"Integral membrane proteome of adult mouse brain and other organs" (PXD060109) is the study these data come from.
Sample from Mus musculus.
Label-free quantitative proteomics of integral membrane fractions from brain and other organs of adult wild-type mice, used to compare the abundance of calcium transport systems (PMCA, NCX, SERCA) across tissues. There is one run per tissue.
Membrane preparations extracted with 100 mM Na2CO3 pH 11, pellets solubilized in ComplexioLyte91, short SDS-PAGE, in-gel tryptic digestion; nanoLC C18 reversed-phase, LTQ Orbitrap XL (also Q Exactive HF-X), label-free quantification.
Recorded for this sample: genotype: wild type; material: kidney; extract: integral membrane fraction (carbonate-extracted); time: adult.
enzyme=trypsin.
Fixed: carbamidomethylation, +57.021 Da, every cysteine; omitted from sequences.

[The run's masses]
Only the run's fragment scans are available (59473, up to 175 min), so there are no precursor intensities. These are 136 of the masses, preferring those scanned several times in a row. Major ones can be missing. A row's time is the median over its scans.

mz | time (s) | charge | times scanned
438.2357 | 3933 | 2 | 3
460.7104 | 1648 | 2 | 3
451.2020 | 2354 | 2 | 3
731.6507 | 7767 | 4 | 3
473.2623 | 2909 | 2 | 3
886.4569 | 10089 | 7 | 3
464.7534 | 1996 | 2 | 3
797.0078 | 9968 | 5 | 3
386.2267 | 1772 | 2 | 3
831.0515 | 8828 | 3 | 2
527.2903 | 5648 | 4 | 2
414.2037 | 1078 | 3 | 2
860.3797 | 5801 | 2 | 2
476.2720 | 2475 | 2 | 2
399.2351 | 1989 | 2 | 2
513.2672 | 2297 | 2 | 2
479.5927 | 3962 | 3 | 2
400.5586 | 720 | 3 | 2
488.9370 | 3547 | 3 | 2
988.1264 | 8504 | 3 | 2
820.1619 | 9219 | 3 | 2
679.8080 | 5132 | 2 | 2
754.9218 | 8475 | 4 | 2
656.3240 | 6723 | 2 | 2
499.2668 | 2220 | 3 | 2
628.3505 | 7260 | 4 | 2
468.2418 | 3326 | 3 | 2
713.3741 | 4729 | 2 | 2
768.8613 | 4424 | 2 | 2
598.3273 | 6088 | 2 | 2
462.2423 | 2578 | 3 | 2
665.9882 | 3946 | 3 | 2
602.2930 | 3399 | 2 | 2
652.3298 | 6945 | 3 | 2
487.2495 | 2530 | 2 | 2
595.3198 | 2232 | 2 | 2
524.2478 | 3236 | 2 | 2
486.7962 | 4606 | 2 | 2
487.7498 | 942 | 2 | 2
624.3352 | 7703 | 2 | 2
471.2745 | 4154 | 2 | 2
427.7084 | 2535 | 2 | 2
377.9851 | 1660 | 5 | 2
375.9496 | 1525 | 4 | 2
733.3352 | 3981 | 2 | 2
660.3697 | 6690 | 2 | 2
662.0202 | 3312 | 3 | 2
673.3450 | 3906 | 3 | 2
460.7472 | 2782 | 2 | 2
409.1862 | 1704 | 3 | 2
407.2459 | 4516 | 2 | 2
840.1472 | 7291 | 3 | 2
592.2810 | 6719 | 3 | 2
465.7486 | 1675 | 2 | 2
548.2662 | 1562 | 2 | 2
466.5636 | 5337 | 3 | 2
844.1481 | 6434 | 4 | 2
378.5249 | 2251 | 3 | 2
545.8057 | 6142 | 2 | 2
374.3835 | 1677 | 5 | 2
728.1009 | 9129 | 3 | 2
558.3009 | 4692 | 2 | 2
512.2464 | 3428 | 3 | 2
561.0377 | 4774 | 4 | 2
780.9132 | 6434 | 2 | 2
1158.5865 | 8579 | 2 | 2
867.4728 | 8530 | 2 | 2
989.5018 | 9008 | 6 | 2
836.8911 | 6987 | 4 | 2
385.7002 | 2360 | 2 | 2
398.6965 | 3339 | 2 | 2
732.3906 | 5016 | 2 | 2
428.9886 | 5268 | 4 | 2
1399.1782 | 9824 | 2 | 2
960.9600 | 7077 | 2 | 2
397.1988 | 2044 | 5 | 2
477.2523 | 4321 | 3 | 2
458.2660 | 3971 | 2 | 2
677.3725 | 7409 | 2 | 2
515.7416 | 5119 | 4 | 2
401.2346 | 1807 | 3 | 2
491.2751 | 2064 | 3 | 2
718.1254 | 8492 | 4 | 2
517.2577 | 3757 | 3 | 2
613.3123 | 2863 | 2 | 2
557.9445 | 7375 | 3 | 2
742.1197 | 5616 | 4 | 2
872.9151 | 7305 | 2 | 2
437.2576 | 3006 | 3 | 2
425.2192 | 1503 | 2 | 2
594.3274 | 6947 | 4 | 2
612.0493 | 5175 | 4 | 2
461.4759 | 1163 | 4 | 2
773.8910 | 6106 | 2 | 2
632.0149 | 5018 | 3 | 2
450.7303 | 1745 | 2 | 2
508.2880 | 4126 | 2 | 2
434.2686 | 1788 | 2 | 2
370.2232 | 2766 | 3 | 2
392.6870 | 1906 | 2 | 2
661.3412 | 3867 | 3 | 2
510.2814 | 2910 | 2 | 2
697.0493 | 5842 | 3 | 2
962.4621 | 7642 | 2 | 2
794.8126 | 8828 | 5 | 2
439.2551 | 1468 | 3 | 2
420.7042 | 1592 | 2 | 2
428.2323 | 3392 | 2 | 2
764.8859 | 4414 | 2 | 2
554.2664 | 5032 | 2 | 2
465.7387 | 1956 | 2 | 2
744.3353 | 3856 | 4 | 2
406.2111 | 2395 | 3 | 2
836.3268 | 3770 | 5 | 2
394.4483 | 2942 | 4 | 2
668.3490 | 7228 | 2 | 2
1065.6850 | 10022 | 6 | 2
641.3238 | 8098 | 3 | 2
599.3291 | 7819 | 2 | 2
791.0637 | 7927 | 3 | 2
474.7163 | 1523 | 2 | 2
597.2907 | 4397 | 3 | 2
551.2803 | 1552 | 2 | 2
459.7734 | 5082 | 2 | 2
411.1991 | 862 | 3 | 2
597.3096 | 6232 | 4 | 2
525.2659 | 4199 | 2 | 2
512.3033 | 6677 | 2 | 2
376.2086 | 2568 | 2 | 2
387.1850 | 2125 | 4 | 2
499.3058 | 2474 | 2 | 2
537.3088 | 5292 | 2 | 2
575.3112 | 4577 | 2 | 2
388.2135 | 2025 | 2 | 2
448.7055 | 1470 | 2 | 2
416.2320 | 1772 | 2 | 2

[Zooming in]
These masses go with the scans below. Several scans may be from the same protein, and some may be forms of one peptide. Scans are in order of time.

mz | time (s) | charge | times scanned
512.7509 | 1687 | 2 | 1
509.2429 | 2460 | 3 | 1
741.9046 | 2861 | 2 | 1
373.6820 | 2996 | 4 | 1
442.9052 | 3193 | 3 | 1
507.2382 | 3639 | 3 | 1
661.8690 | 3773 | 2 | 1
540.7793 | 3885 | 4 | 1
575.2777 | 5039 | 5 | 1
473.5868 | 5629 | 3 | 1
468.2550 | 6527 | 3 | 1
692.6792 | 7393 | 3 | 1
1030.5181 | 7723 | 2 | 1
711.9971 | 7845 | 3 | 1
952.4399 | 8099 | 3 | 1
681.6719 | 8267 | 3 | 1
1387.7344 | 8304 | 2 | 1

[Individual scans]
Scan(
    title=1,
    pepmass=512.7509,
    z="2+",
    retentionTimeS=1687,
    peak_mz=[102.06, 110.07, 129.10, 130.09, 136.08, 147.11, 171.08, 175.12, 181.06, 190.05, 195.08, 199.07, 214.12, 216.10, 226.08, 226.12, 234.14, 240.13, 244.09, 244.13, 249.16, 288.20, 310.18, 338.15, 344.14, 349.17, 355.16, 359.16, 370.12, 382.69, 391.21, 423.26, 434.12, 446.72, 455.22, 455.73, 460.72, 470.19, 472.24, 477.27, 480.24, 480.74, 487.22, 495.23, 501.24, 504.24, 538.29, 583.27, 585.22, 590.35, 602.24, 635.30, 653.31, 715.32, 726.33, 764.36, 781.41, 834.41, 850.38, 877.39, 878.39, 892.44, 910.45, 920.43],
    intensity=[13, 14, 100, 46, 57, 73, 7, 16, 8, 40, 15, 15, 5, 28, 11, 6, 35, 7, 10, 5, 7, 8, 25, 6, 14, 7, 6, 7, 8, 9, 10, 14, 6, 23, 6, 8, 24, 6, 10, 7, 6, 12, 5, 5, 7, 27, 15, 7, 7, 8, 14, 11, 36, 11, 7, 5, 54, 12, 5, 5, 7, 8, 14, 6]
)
Annotation: 102.06 imm E, 129.10 y1-H2O, 130.09 y1-NH3, 136.08 imm Y, 147.11 y1, 216.10 a2, 226.08 b2-H2O, 244.09 b2, 244.13 int(KD), 310.18 y2, 344.14 int(DDL), 355.16 b3-NH3, 359.16 int(KDD), 382.69 y6-NH3 2+, 391.21 y6 2+, 423.26 y3, 446.72 y7-H2O 2+, 455.73 y7 2+, 470.19 b4-NH3, 472.24 int(KDDL), 487.22 b4, 504.24 p-NH3 2+, 538.29 y4, 585.22 b5-NH3, 602.24 b5, 635.30 y5-H2O, 653.31 y5, 715.32 b6, 781.41 y6, 878.39 b7, 892.44 y7-H2O, 910.45 y7
Candidate peptides: {"NEKDDLYK": "99%"}
Source protein: Trans-Golgi network integral membrane protein 1 (Tgoln1, Q62313) (or a close relative)

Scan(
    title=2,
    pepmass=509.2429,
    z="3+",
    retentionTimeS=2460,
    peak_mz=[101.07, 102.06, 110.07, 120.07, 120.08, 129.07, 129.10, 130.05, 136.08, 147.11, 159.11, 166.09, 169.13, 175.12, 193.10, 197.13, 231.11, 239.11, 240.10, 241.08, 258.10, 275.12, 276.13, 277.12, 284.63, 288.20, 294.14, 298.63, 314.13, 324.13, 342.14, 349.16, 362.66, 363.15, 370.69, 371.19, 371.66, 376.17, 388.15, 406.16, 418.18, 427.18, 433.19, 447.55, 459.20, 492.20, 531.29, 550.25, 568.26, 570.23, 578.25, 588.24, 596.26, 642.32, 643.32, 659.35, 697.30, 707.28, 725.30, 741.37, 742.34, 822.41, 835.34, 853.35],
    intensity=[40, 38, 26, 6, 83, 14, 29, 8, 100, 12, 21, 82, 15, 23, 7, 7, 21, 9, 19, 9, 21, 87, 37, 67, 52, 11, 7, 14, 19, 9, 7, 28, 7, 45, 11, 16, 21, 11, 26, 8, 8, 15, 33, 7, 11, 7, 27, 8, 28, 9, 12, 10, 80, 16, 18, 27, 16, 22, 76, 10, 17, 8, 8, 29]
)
Annotation: 101.07 imm Q, 102.06 a1, 136.08 imm Y, 175.12 y1, 288.20 y2, 531.29 y4, 642.32 y5-NH3, 659.35 y5, 822.41 y6
Candidate peptides: {"EKEESTYQNEIR": "80%", "something else": "20%"}
Source protein: Immunoglobulin superfamily member 5 (Igsf5, Q7TSN7), if the peptide is right
Probably mixed in: HHTGYEQF/2 at m/z 509.72, with 166.09 y1, 275.12 b2, 294.14 y2, 376.17 b3, 433.19 b4, 596.26 b5, 725.30 b6

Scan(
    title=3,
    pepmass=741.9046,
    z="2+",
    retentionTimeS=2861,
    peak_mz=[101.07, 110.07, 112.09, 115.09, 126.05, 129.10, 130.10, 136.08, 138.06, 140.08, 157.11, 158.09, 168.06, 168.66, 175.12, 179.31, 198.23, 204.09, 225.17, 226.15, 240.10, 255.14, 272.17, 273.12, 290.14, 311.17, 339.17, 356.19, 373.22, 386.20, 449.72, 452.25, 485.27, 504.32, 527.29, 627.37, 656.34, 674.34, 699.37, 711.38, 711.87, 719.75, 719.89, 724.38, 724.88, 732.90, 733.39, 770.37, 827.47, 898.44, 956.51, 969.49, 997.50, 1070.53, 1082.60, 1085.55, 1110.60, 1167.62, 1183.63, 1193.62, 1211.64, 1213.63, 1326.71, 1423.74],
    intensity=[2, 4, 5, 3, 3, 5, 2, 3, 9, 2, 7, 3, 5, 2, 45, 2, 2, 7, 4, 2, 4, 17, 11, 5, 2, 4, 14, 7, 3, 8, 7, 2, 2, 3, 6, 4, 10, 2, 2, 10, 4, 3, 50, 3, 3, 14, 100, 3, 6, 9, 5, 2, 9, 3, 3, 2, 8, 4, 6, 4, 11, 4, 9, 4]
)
Annotation: 101.07 imm Q, 112.09 imm R-NH3, 157.11 y1-H2O, 158.09 y1-NH3, 175.12 y1, 255.14 y2-NH3, 272.17 y2, 356.19 y3-NH3, 373.22 y3, 449.72 b7 2+, 527.29 b4, 656.34 b5, 732.90 p-H2O 2+, 733.39 p-NH3 2+, 770.37 b6, 827.47 y7, 898.44 b7, 956.51 y8, 997.50 b8, 1082.60 a9, 1085.55 y9, 1110.60 b9, 1193.62 b10-H2O, 1211.64 b10, 1213.63 y10, 1326.71 y11
Candidate peptides: {"RLQEENQVITPR": "99%"}
Source protein: Villin-1 (Vil1, Q62468)

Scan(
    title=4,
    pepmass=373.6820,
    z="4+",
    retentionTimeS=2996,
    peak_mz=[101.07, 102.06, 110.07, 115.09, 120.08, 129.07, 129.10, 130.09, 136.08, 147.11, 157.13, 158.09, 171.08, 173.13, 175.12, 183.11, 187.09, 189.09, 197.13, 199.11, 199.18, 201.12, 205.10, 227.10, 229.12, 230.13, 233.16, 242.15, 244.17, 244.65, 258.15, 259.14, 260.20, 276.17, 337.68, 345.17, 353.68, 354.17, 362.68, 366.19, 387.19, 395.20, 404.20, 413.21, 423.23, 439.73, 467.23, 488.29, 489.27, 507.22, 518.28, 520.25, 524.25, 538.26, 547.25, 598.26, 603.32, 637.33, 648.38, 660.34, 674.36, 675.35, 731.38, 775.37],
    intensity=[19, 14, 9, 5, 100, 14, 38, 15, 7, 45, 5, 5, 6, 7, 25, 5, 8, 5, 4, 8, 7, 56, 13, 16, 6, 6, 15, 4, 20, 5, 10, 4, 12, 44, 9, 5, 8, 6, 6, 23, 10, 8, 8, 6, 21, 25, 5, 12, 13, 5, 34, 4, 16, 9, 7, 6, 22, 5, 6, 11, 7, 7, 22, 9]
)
Annotation: 102.06 imm E, 110.07 imm H, 120.08 imm F, 158.09 y1-NH3, 175.12 y1, 258.15 b2, 259.14 y2-NH3, 276.17 y2, 353.68 b6-H2O 2+, 354.17 b6-NH3 2+, 362.68 b6 2+, 387.19 b3, 404.20 b7-H2O 2+, 413.21 b7 2+, 423.23 y3, 467.23 int(EHLS), 507.22 b4-NH3, 520.25 y4-H2O, 524.25 b4, 538.26 y4, 637.33 b5
Candidate peptides: {"KEEHLSTEDFTR": "99%"}
Source protein: Villin-1 (Vil1, Q62468)

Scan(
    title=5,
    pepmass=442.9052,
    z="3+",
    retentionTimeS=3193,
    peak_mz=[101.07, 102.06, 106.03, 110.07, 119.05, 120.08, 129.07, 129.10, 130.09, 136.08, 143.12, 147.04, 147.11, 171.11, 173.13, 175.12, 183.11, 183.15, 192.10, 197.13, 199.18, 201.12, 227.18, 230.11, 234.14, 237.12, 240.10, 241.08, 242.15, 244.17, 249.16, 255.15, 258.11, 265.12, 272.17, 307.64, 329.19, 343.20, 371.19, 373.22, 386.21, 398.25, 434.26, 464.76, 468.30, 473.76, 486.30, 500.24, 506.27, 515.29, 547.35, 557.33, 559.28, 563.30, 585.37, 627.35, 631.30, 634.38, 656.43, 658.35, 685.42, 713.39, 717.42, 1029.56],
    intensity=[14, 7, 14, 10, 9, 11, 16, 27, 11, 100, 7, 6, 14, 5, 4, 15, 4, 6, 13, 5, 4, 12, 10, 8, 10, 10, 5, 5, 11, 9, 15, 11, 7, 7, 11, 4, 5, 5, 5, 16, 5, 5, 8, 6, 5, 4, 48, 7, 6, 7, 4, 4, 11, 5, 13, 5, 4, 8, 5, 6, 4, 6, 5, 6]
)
Against scan 3, the neutral mass is about 156.10 Da lighter. Recurring here: that scan's y1, y2 and y3. Moved by the same mass: scan 3's b4 to 371.19 (b3 here).
Annotation: 101.07 imm Q, 102.06 imm E, 175.12 y1, 242.15 b2, 255.15 y2-NH3, 272.17 y2, 343.20 a3, 371.19 b3, 373.22 y3, 468.30 y4-H2O, 486.30 y4, 585.37 y5
Candidate peptides: {"LQEENQVITPR": "99%"}
Source protein: Villin-1 (Vil1, Q62468)

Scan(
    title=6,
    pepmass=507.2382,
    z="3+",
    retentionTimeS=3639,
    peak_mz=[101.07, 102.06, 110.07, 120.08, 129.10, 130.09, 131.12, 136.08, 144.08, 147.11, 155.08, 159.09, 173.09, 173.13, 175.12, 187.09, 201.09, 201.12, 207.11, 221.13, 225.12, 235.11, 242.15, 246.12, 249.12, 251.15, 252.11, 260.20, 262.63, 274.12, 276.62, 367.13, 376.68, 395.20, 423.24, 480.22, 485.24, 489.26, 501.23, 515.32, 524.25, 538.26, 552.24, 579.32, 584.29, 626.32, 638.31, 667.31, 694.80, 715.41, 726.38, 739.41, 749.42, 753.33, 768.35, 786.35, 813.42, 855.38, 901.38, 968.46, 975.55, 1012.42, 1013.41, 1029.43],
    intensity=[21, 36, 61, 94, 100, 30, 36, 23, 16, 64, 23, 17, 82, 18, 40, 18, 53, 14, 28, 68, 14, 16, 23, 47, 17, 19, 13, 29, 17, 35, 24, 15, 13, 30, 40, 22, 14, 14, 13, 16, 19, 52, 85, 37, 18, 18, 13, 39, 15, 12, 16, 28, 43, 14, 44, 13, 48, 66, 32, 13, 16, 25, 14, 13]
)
Annotation: 102.06 imm E, 110.07 imm H, 120.08 imm F, 129.10 a1, 175.12 y1, 276.62 b4 2+, 376.68 b6 2+, 423.24 y3, 501.23 p-H2O 3+, 524.25 a4, 538.26 y4, 552.24 b4, 667.31 y5, 768.35 y6, 855.38 y7, 968.46 y8
Candidate peptides: {"(+27.99)-KEEHLSTEDFTR": "25%", "K(+27.99)EEHLSTEDFTR": "10%", "something else": "65%"}
Localization is not certain.
Source protein: Villin-1 (Vil1, Q62468), if the peptide is right

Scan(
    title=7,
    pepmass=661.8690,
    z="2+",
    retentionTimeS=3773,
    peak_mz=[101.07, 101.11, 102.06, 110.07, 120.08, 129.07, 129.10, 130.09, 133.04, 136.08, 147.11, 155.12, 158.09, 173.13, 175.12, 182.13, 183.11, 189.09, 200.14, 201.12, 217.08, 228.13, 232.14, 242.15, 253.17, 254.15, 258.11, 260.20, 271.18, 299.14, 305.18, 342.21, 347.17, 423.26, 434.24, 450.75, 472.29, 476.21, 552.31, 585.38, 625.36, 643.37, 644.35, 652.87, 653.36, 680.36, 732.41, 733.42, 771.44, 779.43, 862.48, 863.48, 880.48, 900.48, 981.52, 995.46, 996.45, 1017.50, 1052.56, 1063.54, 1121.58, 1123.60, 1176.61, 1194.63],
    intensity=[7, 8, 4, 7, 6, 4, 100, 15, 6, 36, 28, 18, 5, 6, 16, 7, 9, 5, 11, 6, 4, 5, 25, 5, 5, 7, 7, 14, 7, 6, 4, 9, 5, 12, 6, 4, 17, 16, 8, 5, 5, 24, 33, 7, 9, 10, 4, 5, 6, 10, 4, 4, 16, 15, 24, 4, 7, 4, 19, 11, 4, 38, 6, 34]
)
Annotation: 101.07 imm Q, 101.11 a1, 102.06 imm E, 129.10 y1-H2O, 130.09 y1-NH3, 136.08 imm Y, 147.11 y1, 173.13 int(TV-CO), 182.13 b2-H2O, 183.11 b2-NH3, 200.14 b2, 201.12 int(TV), 228.13 int(VQ), 253.17 b3-H2O, 254.15 b3-NH3, 258.11 int(QE), 260.20 y2, 271.18 b3, 342.21 b4, 423.26 y3, 450.75 b9 2+, 552.31 y4, 625.36 b7-H2O, 652.87 p-H2O 2+, 653.36 p-NH3 2+, 680.36 y5, 771.44 b8, 779.43 y6, 880.48 y7, 900.48 b9, 981.52 y8, 1052.56 y9, 1063.54 b10, 1123.60 y10, 1176.61 b11, 1194.63 y11
Candidate peptides: {"KAAATTVQEYLK": "99%"}
Source protein: Villin-1 (Vil1, Q62468)

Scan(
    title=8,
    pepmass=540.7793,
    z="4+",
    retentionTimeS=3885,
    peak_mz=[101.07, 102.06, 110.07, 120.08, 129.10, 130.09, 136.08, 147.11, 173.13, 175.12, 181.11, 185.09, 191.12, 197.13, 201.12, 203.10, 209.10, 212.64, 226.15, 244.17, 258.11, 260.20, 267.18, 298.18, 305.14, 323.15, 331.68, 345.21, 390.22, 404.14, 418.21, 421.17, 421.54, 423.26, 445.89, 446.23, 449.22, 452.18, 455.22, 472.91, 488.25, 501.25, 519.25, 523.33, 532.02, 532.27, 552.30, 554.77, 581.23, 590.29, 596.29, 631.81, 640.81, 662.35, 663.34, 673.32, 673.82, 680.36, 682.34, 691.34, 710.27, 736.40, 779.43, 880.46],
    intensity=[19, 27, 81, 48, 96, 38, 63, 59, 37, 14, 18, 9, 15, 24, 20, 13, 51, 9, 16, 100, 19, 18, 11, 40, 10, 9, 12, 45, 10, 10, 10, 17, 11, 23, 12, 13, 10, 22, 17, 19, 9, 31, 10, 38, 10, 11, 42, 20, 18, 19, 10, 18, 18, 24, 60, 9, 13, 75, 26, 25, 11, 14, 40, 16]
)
Against scan 7, the neutral mass is about 837.36 Da heavier. Recurring here: that scan's y1, y2, y3, y4, y5 and y6.
Annotation: 101.07 imm Q, 102.06 imm E, 110.07 imm H, 129.10 y1-H2O, 130.09 y1-NH3, 136.08 imm Y, 147.11 y1, 173.13 int(TV-CO), 181.11 a2, 185.09 int(TT-H2O), 201.12 int(TV), 203.10 int(TT), 209.10 b2, 258.11 int(QE), 260.20 y2, 305.14 b3-H2O, 323.15 b3, 331.68 y5-H2O 2+, 390.22 y6 2+, 421.17 int(QEY), 423.26 y3, 519.25 b9 2+, 552.30 y4, 554.77 b10 2+, 581.23 b5, 590.29 b11 2+, 631.81 b12-H2O 2+, 640.81 b12 2+, 662.35 y5-H2O, 663.34 y5-NH3, 680.36 y5, 682.34 b13-H2O 2+, 691.34 b13 2+, 710.27 b6, 779.43 y6
Candidate peptides: {"HANEEEKKAAATTVQEYLK": "99%"}
Source protein: Villin-1 (Vil1, Q62468)

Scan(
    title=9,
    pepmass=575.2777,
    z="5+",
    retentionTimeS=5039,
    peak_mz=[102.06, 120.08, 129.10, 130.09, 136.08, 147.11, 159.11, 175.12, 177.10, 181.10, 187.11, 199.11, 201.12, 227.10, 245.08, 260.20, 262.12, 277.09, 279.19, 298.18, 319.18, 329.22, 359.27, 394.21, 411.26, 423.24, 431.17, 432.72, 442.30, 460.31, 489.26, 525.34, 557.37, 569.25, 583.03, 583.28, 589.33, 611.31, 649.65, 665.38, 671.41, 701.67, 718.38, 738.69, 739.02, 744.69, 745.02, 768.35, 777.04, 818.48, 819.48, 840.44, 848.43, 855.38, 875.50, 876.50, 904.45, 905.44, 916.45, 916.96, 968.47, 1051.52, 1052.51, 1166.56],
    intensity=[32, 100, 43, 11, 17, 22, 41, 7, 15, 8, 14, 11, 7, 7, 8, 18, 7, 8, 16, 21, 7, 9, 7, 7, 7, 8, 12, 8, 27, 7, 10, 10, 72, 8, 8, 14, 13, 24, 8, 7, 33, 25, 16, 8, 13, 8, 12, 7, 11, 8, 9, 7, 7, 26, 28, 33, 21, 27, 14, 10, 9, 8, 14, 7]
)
Annotation: 102.06 imm E, 120.08 imm F, 159.11 a2, 175.12 y1, 187.11 b2, 423.24 y3, 431.17 b4, 611.31 y15 3+, 649.65 y16 3+, 701.67 y18 3+, 744.69 y19 3+, 745.02 y19 3+ isotope, 768.35 y6, 777.04 y20 3+, 855.38 y7, 916.45 y15 2+, 968.47 y8
Candidate peptides: {"SVEDLPEGVDPSRKEEHLSTEDFTR": "99%"}
Source protein: Villin-1 (Vil1, Q62468)
Probably mixed in: KVTLM(+15.99)EEGFNPTVIK/3 at m/z 574.64, with 147.11 y1, 260.20 y2, 329.22 b3, 359.27 y3, 442.30 b4, 460.31 y4, 557.37 y5, 589.33 b5, 671.41 y6, 718.38 b6, 818.48 y7, 875.50 y8, 904.45 b8, 1051.52 b9

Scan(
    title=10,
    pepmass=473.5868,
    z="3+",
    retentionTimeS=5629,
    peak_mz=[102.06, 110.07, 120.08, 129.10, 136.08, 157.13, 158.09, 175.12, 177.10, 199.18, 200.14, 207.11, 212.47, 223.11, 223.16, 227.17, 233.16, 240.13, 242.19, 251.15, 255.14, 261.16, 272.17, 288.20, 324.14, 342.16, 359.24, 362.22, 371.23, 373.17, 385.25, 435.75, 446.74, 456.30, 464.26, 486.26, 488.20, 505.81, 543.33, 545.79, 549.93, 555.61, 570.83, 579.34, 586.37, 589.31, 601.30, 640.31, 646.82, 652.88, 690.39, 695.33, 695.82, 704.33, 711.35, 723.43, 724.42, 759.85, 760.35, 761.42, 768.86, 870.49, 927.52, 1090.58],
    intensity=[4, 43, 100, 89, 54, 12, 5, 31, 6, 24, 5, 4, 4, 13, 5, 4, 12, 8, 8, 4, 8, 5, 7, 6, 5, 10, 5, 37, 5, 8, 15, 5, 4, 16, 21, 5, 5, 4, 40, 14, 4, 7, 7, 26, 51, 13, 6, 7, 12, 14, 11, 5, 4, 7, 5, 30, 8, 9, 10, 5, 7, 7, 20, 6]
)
Annotation: 120.08 imm F, 157.13 a2, 158.09 y1-NH3, 175.12 y1, 240.13 int(PAA), 255.14 y2-NH3, 272.17 y2, 385.25 y3, 456.30 y4, 543.33 y5, 589.31 y11 2+, 640.31 b7-H2O, 690.39 y6, 711.35 b8-H2O, 761.42 y7
Candidate peptides: {"ALGM(+15.99)TPAAFSALPR": "99%"}
Source protein: Villin-1 (Vil1, Q62468)
Probably mixed in: LLKEDDSYGFHLNAIR/4 at m/z 473.50, with 227.17 b2, 288.20 y2, 359.24 y3, 586.37 y5, 723.43 y6, 870.49 y7, 927.52 y8, 1090.58 y9

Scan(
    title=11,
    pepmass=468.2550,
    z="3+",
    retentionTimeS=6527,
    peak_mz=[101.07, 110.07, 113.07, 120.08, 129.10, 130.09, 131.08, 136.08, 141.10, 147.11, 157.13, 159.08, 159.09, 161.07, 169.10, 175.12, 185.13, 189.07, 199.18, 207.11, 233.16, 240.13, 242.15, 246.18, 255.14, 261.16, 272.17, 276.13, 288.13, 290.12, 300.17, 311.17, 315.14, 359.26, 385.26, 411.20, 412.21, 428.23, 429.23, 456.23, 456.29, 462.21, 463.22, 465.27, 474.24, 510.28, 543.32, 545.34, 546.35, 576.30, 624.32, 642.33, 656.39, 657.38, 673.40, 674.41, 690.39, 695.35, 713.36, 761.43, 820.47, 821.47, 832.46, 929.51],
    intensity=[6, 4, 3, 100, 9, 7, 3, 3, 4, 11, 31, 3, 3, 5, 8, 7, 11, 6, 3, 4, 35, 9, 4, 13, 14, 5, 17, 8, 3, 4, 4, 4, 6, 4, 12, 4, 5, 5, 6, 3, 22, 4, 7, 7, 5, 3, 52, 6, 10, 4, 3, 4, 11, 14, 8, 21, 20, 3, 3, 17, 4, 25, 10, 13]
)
Against scan 10, the neutral mass is about 16.00 Da lighter. Recurring here: that scan's y1, y2, y3, y4, y5, y6 and y7.
Annotation: 120.08 imm F, 131.08 int(SA-CO), 141.10 int(PA-CO), 157.13 a2, 159.08 int(SA), 161.07 int(GM-CO), 169.10 int(PA), 175.12 y1, 185.13 b2, 189.07 int(GM), 240.13 int(PAA), 242.15 b3, 255.14 y2-NH3, 272.17 y2, 290.12 int(GMT), 385.26 y3, 456.23 b5-H2O, 456.29 y4, 465.27 y9 2+, 474.24 b5, 543.32 y5, 624.32 b7-H2O, 642.33 b7, 690.39 y6, 695.35 b8-H2O, 713.36 b8, 761.43 y7, 832.46 y8, 929.51 y9
Candidate peptides: {"ALGMTPAAFSALPR": "99%"}
Source protein: Villin-1 (Vil1, Q62468)
Probably mixed in: LFQWIVK/2 at m/z 467.28, with 147.11 y1, 246.18 y2, 261.16 b2, 359.26 y3, 545.34 y4, 673.40 y5, 820.47 y6

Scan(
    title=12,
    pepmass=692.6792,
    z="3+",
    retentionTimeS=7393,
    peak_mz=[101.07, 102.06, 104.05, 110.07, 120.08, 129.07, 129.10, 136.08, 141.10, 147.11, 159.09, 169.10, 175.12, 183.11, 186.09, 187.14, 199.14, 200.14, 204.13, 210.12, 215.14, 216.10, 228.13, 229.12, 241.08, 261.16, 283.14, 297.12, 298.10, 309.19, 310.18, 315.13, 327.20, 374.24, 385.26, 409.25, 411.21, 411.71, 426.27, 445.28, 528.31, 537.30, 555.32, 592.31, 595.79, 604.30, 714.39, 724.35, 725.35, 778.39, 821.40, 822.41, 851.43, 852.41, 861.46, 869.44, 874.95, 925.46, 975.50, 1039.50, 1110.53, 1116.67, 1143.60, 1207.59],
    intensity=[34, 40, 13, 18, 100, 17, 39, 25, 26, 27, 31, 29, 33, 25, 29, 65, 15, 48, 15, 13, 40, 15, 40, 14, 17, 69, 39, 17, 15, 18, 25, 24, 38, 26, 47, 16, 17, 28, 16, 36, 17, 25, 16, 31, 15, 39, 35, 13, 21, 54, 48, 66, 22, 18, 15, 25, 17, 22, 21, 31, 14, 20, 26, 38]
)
Annotation: 101.07 a1, 102.06 imm E, 104.05 imm M, 120.08 imm F, 129.10 y1-H2O, 141.10 int(PA-CO), 147.11 y1, 159.09 imm W, 169.10 int(PA), 186.09 int(GQ), 199.14 int(VV), 200.14 a2, 204.13 y2, 210.12 b2-H2O, 228.13 b2, 229.12 int(VE), 261.16 y3, 283.14 int(PAN), 297.12 int(EGQ-H2O), 309.19 b3-H2O, 310.18 b3-NH3, 315.13 int(EGQ), 327.20 b3, 374.24 y4, 409.25 b4-NH3, 426.27 b4, 445.28 y5, 528.31 y6-CH4SO, 537.30 b5-H2O, 555.32 b5, 592.31 y6, 595.79 y11-NH3 2+, 604.30 y11 2+, 714.39 y7-CH4SO, 778.39 y7, 851.43 b8-H2O, 852.41 b8-NH3, 861.46 y8-CH4SO, 869.44 b8, 925.46 y8, 1039.50 y9, 1110.53 y10, 1143.60 y11-CH4SO, 1207.59 y11
Candidate peptides: {"QVVVEGQEPANFWM(+15.99)ALGGK": "99%"}
Source protein: Villin-1 (Vil1, Q62468)

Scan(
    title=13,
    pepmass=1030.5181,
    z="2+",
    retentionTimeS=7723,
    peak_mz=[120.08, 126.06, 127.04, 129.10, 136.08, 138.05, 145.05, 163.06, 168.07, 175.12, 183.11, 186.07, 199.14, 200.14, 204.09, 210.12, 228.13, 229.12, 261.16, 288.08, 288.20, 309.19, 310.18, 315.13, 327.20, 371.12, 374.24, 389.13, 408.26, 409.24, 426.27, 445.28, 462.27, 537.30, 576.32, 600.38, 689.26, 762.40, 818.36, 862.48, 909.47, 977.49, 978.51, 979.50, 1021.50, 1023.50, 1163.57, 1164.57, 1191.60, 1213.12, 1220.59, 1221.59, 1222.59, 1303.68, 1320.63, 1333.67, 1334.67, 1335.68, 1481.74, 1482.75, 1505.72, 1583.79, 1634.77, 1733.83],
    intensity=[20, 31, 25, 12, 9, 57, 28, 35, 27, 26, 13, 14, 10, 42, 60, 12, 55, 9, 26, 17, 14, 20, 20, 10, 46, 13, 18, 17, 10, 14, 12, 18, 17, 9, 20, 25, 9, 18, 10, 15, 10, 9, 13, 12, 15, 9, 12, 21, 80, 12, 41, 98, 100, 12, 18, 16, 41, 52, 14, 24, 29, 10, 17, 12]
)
Compared with scan 12, this peptide measures about 15.99 Da lighter. Shared peaks include that scan's b2, b3, b4, y3, y4 and y5. Moved by the same mass: that scan's y6 to 576.32, y7 to 762.40, y8 to 909.47, y9 to 1023.50, y11 to 1191.60.
Annotation: 120.08 imm F, 129.10 y1-H2O, 200.14 a2, 210.12 b2-H2O, 228.13 b2, 261.16 y3, 309.19 b3-H2O, 310.18 b3-NH3, 315.13 int(EGQ), 327.20 b3, 374.24 y4, 408.26 b4-H2O, 409.24 b4-NH3, 426.27 b4, 445.28 y5, 537.30 b5-H2O, 576.32 y6, 762.40 y7, 909.47 y8, 1023.50 y9, 1191.60 y11, 1320.63 y12, 1505.72 y14, 1634.77 y15, 1733.83 y16
Candidate peptides: {"QVVVEGQEPANFWMALGGK": "99%"}
Source protein: Villin-1 (Vil1, Q62468)

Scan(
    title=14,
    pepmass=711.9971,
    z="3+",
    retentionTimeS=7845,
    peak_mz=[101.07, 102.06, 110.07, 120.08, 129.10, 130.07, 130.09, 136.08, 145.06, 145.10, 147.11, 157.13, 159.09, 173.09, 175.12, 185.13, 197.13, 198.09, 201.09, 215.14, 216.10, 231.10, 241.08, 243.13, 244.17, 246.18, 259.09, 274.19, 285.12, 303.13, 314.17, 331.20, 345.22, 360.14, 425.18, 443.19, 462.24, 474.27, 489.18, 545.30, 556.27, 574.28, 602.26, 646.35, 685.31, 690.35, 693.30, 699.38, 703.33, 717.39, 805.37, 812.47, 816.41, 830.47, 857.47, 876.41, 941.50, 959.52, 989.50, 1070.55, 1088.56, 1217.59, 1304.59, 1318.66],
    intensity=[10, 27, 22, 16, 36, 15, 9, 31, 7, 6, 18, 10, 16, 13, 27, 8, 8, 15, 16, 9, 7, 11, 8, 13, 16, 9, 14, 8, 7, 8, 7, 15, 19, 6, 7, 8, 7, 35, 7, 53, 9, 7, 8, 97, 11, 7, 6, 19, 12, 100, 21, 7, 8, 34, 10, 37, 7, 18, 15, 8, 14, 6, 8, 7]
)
Annotation: 101.07 imm Q, 102.06 imm E, 129.10 y1-H2O, 130.09 y1-NH3, 147.11 y1, 159.09 imm W, 173.09 a2, 201.09 b2, 244.17 y2, 314.17 b3, 331.20 y3, 690.35 y6, 805.37 y7, 876.41 y8, 989.50 y9
Candidate peptides: {"AELGNSGDWSQIADEVMSPK": "99%"}
Source protein: Villin-1 (Vil1, Q62468)
Probably mixed in: GSASSALELTEEELATAEAVR/3 at m/z 712.02, with 145.06 b2, 175.12 y1, 216.10 b3, 274.19 y2, 303.13 b4, 345.22 y3, 474.27 y4, 545.30 y5, 646.35 y6, 717.39 y7, 816.41 b9, 830.47 y8, 959.52 y9, 1088.56 y10, 1217.59 y11

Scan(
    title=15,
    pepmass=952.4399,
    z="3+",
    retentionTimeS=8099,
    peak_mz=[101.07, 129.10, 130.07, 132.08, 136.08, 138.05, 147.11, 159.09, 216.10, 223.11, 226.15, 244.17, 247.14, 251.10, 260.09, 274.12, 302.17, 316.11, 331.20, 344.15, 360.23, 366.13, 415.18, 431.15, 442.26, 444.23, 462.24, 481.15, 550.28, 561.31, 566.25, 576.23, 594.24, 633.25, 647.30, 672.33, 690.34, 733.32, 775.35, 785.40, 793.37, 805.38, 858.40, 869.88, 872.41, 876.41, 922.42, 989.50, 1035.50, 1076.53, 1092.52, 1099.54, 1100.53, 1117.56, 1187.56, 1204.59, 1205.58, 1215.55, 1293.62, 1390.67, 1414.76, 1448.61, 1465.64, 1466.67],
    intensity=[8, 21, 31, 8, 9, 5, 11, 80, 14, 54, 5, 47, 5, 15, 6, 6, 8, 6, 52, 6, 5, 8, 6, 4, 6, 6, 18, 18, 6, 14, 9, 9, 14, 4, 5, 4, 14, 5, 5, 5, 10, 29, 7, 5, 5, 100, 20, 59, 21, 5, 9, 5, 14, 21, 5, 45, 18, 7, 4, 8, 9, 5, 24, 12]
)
Against scan 14, the neutral mass is about 721.33 Da heavier. Shared peaks include scan 14's y1, y2, y3, y6, y7, y8 and y9. Shifted by that mass: scan 14's b2 to 922.42 (b8 here), b3 to 1035.50 (b9 here).
Annotation: 101.07 imm Q, 129.10 y1-H2O, 136.08 imm Y, 147.11 y1, 159.09 imm W, 216.10 int(SQ), 223.11 a2, 226.15 y2-H2O, 244.17 y2, 251.10 b2, 260.09 int(SGD), 274.12 int(WS), 316.11 int(ADE), 331.20 y3, 344.15 int(DDL), 366.13 b3, 415.18 int(ADEV), 442.26 int(LKAE), 444.23 y4-H2O, 462.24 y4, 481.15 b4, 550.28 y10-H2O 2+, 561.31 y5, 566.25 a5, 576.23 b5-H2O, 594.24 b5, 647.30 b12 2+, 672.33 y6-H2O, 690.34 y6, 733.32 b14 2+, 793.37 b7, 805.38 y7, 858.40 y8-H2O, 869.88 b16 2+, 876.41 y8, 922.42 b8, 989.50 y9, 1035.50 b9, 1092.52 b10, 1099.54 y10-H2O, 1100.53 y10-NH3, 1117.56 y10, 1187.56 y11-NH3, 1204.59 y11, 1390.67 y12, 1448.61 b14-NH3, 1465.64 b14
Candidate peptides: {"SYDDLKAELGNSGDWSQIADEVMSPK": "99%"}
Source protein: Villin-1 (Vil1, Q62468)

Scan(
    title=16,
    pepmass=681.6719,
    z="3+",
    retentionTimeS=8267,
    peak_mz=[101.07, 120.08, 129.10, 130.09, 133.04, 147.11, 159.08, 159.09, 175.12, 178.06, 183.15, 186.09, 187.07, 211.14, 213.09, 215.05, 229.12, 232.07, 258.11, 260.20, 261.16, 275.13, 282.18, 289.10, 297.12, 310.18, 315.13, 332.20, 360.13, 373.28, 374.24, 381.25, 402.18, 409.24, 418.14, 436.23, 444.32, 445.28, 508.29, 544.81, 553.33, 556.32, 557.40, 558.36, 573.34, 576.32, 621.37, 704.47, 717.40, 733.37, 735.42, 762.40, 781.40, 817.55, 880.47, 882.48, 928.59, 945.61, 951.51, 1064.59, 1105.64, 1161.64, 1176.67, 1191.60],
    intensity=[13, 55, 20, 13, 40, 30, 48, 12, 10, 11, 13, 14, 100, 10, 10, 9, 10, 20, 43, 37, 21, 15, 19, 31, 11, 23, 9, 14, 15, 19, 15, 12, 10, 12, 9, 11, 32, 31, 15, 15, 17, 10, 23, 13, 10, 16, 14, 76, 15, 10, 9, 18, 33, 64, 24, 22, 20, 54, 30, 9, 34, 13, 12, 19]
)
Relative to scan 13, this peptide measures about 17.03 Da lighter. Recurring here: scan 13's y3, y4, y5, y6, y7 and y11. Moved by the same mass: scan 13's b3 to 310.18, b4 to 409.24.
Annotation: 101.07 imm Q, 120.08 imm F, 129.10 y1-H2O, 130.09 y1-NH3, 147.11 y1, 159.09 imm W, 261.16 y3, 282.18 a3, 297.12 int(EGQ-H2O), 310.18 b3, 315.13 int(EGQ), 374.24 y4, 381.25 a4, 409.24 b4, 445.28 y5, 576.32 y6, 762.40 y7, 1191.60 y11
Candidate peptides: {"(-17.03)-QVVVEGQEPANFWMALGGK": "99%"}
Source protein: Villin-1 (Vil1, Q62468)
Probably mixed in: DAACQIFLAILK/2 at m/z 681.88, with 187.07 b2, 258.11 b3, 260.20 y2, 373.28 y3, 418.14 b4, 444.32 y4, 557.40 y5, 704.47 y6, 817.55 y7, 945.61 y8, 1105.64 y9, 1176.67 y10

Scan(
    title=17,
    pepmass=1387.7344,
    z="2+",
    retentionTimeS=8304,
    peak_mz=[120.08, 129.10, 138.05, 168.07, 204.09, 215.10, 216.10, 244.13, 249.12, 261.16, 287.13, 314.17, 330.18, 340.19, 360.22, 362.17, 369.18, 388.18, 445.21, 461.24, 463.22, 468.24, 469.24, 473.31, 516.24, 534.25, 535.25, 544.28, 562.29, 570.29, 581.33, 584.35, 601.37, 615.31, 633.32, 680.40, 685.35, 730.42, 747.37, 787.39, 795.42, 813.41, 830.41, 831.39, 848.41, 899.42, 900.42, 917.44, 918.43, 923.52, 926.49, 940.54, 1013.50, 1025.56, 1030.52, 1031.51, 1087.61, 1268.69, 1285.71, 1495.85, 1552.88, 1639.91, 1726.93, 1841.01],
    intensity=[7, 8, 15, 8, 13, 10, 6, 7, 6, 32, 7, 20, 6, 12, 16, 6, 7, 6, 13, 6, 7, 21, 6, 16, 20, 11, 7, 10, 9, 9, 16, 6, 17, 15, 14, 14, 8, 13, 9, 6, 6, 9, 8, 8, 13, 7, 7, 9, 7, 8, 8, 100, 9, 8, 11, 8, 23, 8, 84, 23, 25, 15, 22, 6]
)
Annotation: 120.08 imm F, 129.10 y1-H2O, 215.10 b2, 216.10 int(NT), 244.13 y2-NH3, 249.12 int(FT), 261.16 y2, 287.13 int(TAN), 314.17 b3, 340.19 int(PLE), 360.22 y3, 362.17 int(DVF), 388.18 int(TANT), 461.24 b4, 463.22 int(DVFT), 468.24 int(PLEQ), 473.31 y4, 544.28 b5-H2O, 562.29 b5, 581.33 int(PLEQL), 601.37 y5, 615.31 b6-H2O, 633.32 b6, 680.40 int(PLEQLV), 747.37 b7, 830.41 b8-H2O, 831.39 b8-NH3, 848.41 b8, 917.44 b9-H2O, 918.43 b9-NH3, 923.52 y8-NH3, 940.54 y8, 1030.52 b10-H2O, 1031.51 b10-NH3, 1087.61 y9, 1268.69 y11-NH3, 1285.71 y11, 1495.85 y13, 1552.88 y14, 1639.91 y15, 1726.93 y16
Candidate peptides: {"VDVFTANTSLSSGPLPTFPLEQLVNK": "99%"}
Source protein: Villin-1 (Vil1, Q62468)

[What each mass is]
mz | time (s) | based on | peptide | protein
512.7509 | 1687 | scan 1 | NEKDDLYK | Tgoln1 (or a close relative)
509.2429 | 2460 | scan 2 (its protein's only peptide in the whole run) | EKEESTYQNEIR (uncertain) | Igsf5, if the peptide is right (rests on one peptide)
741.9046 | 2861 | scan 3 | RLQEENQVITPR | Vil1
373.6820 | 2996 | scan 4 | KEEHLSTEDFTR | Vil1
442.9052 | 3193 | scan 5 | LQEENQVITPR | Vil1
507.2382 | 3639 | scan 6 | (+27.99)-KEEHLSTEDFTR (only a guess) | Vil1, if the peptide is right
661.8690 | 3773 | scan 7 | KAAATTVQEYLK | Vil1
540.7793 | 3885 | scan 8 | HANEEEKKAAATTVQEYLK | Vil1
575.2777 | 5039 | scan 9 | SVEDLPEGVDPSRKEEHLSTEDFTR | Vil1
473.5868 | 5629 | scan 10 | ALGM(+15.99)TPAAFSALPR | Vil1
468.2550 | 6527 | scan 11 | ALGMTPAAFSALPR | Vil1
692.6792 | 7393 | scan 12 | QVVVEGQEPANFWM(+15.99)ALGGK | Vil1
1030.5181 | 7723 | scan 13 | QVVVEGQEPANFWMALGGK | Vil1
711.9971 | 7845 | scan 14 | AELGNSGDWSQIADEVMSPK | Vil1
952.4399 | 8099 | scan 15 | SYDDLKAELGNSGDWSQIADEVMSPK | Vil1
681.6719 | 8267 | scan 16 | (-17.03)-QVVVEGQEPANFWMALGGK | Vil1
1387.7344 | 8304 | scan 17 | VDVFTANTSLSSGPLPTFPLEQLVNK | Vil1

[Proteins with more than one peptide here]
- Scans 3, 4, 5, 7, 8, 9, 10, 11, 12, 13, 14, 15, 16 and 17: 11 peptides of Villin-1 (Vil1, Q62468). These scans cover residues 583-601, 609-620, 665-683 and 724-814 of its 827 residues. Scan 6 may belong here too.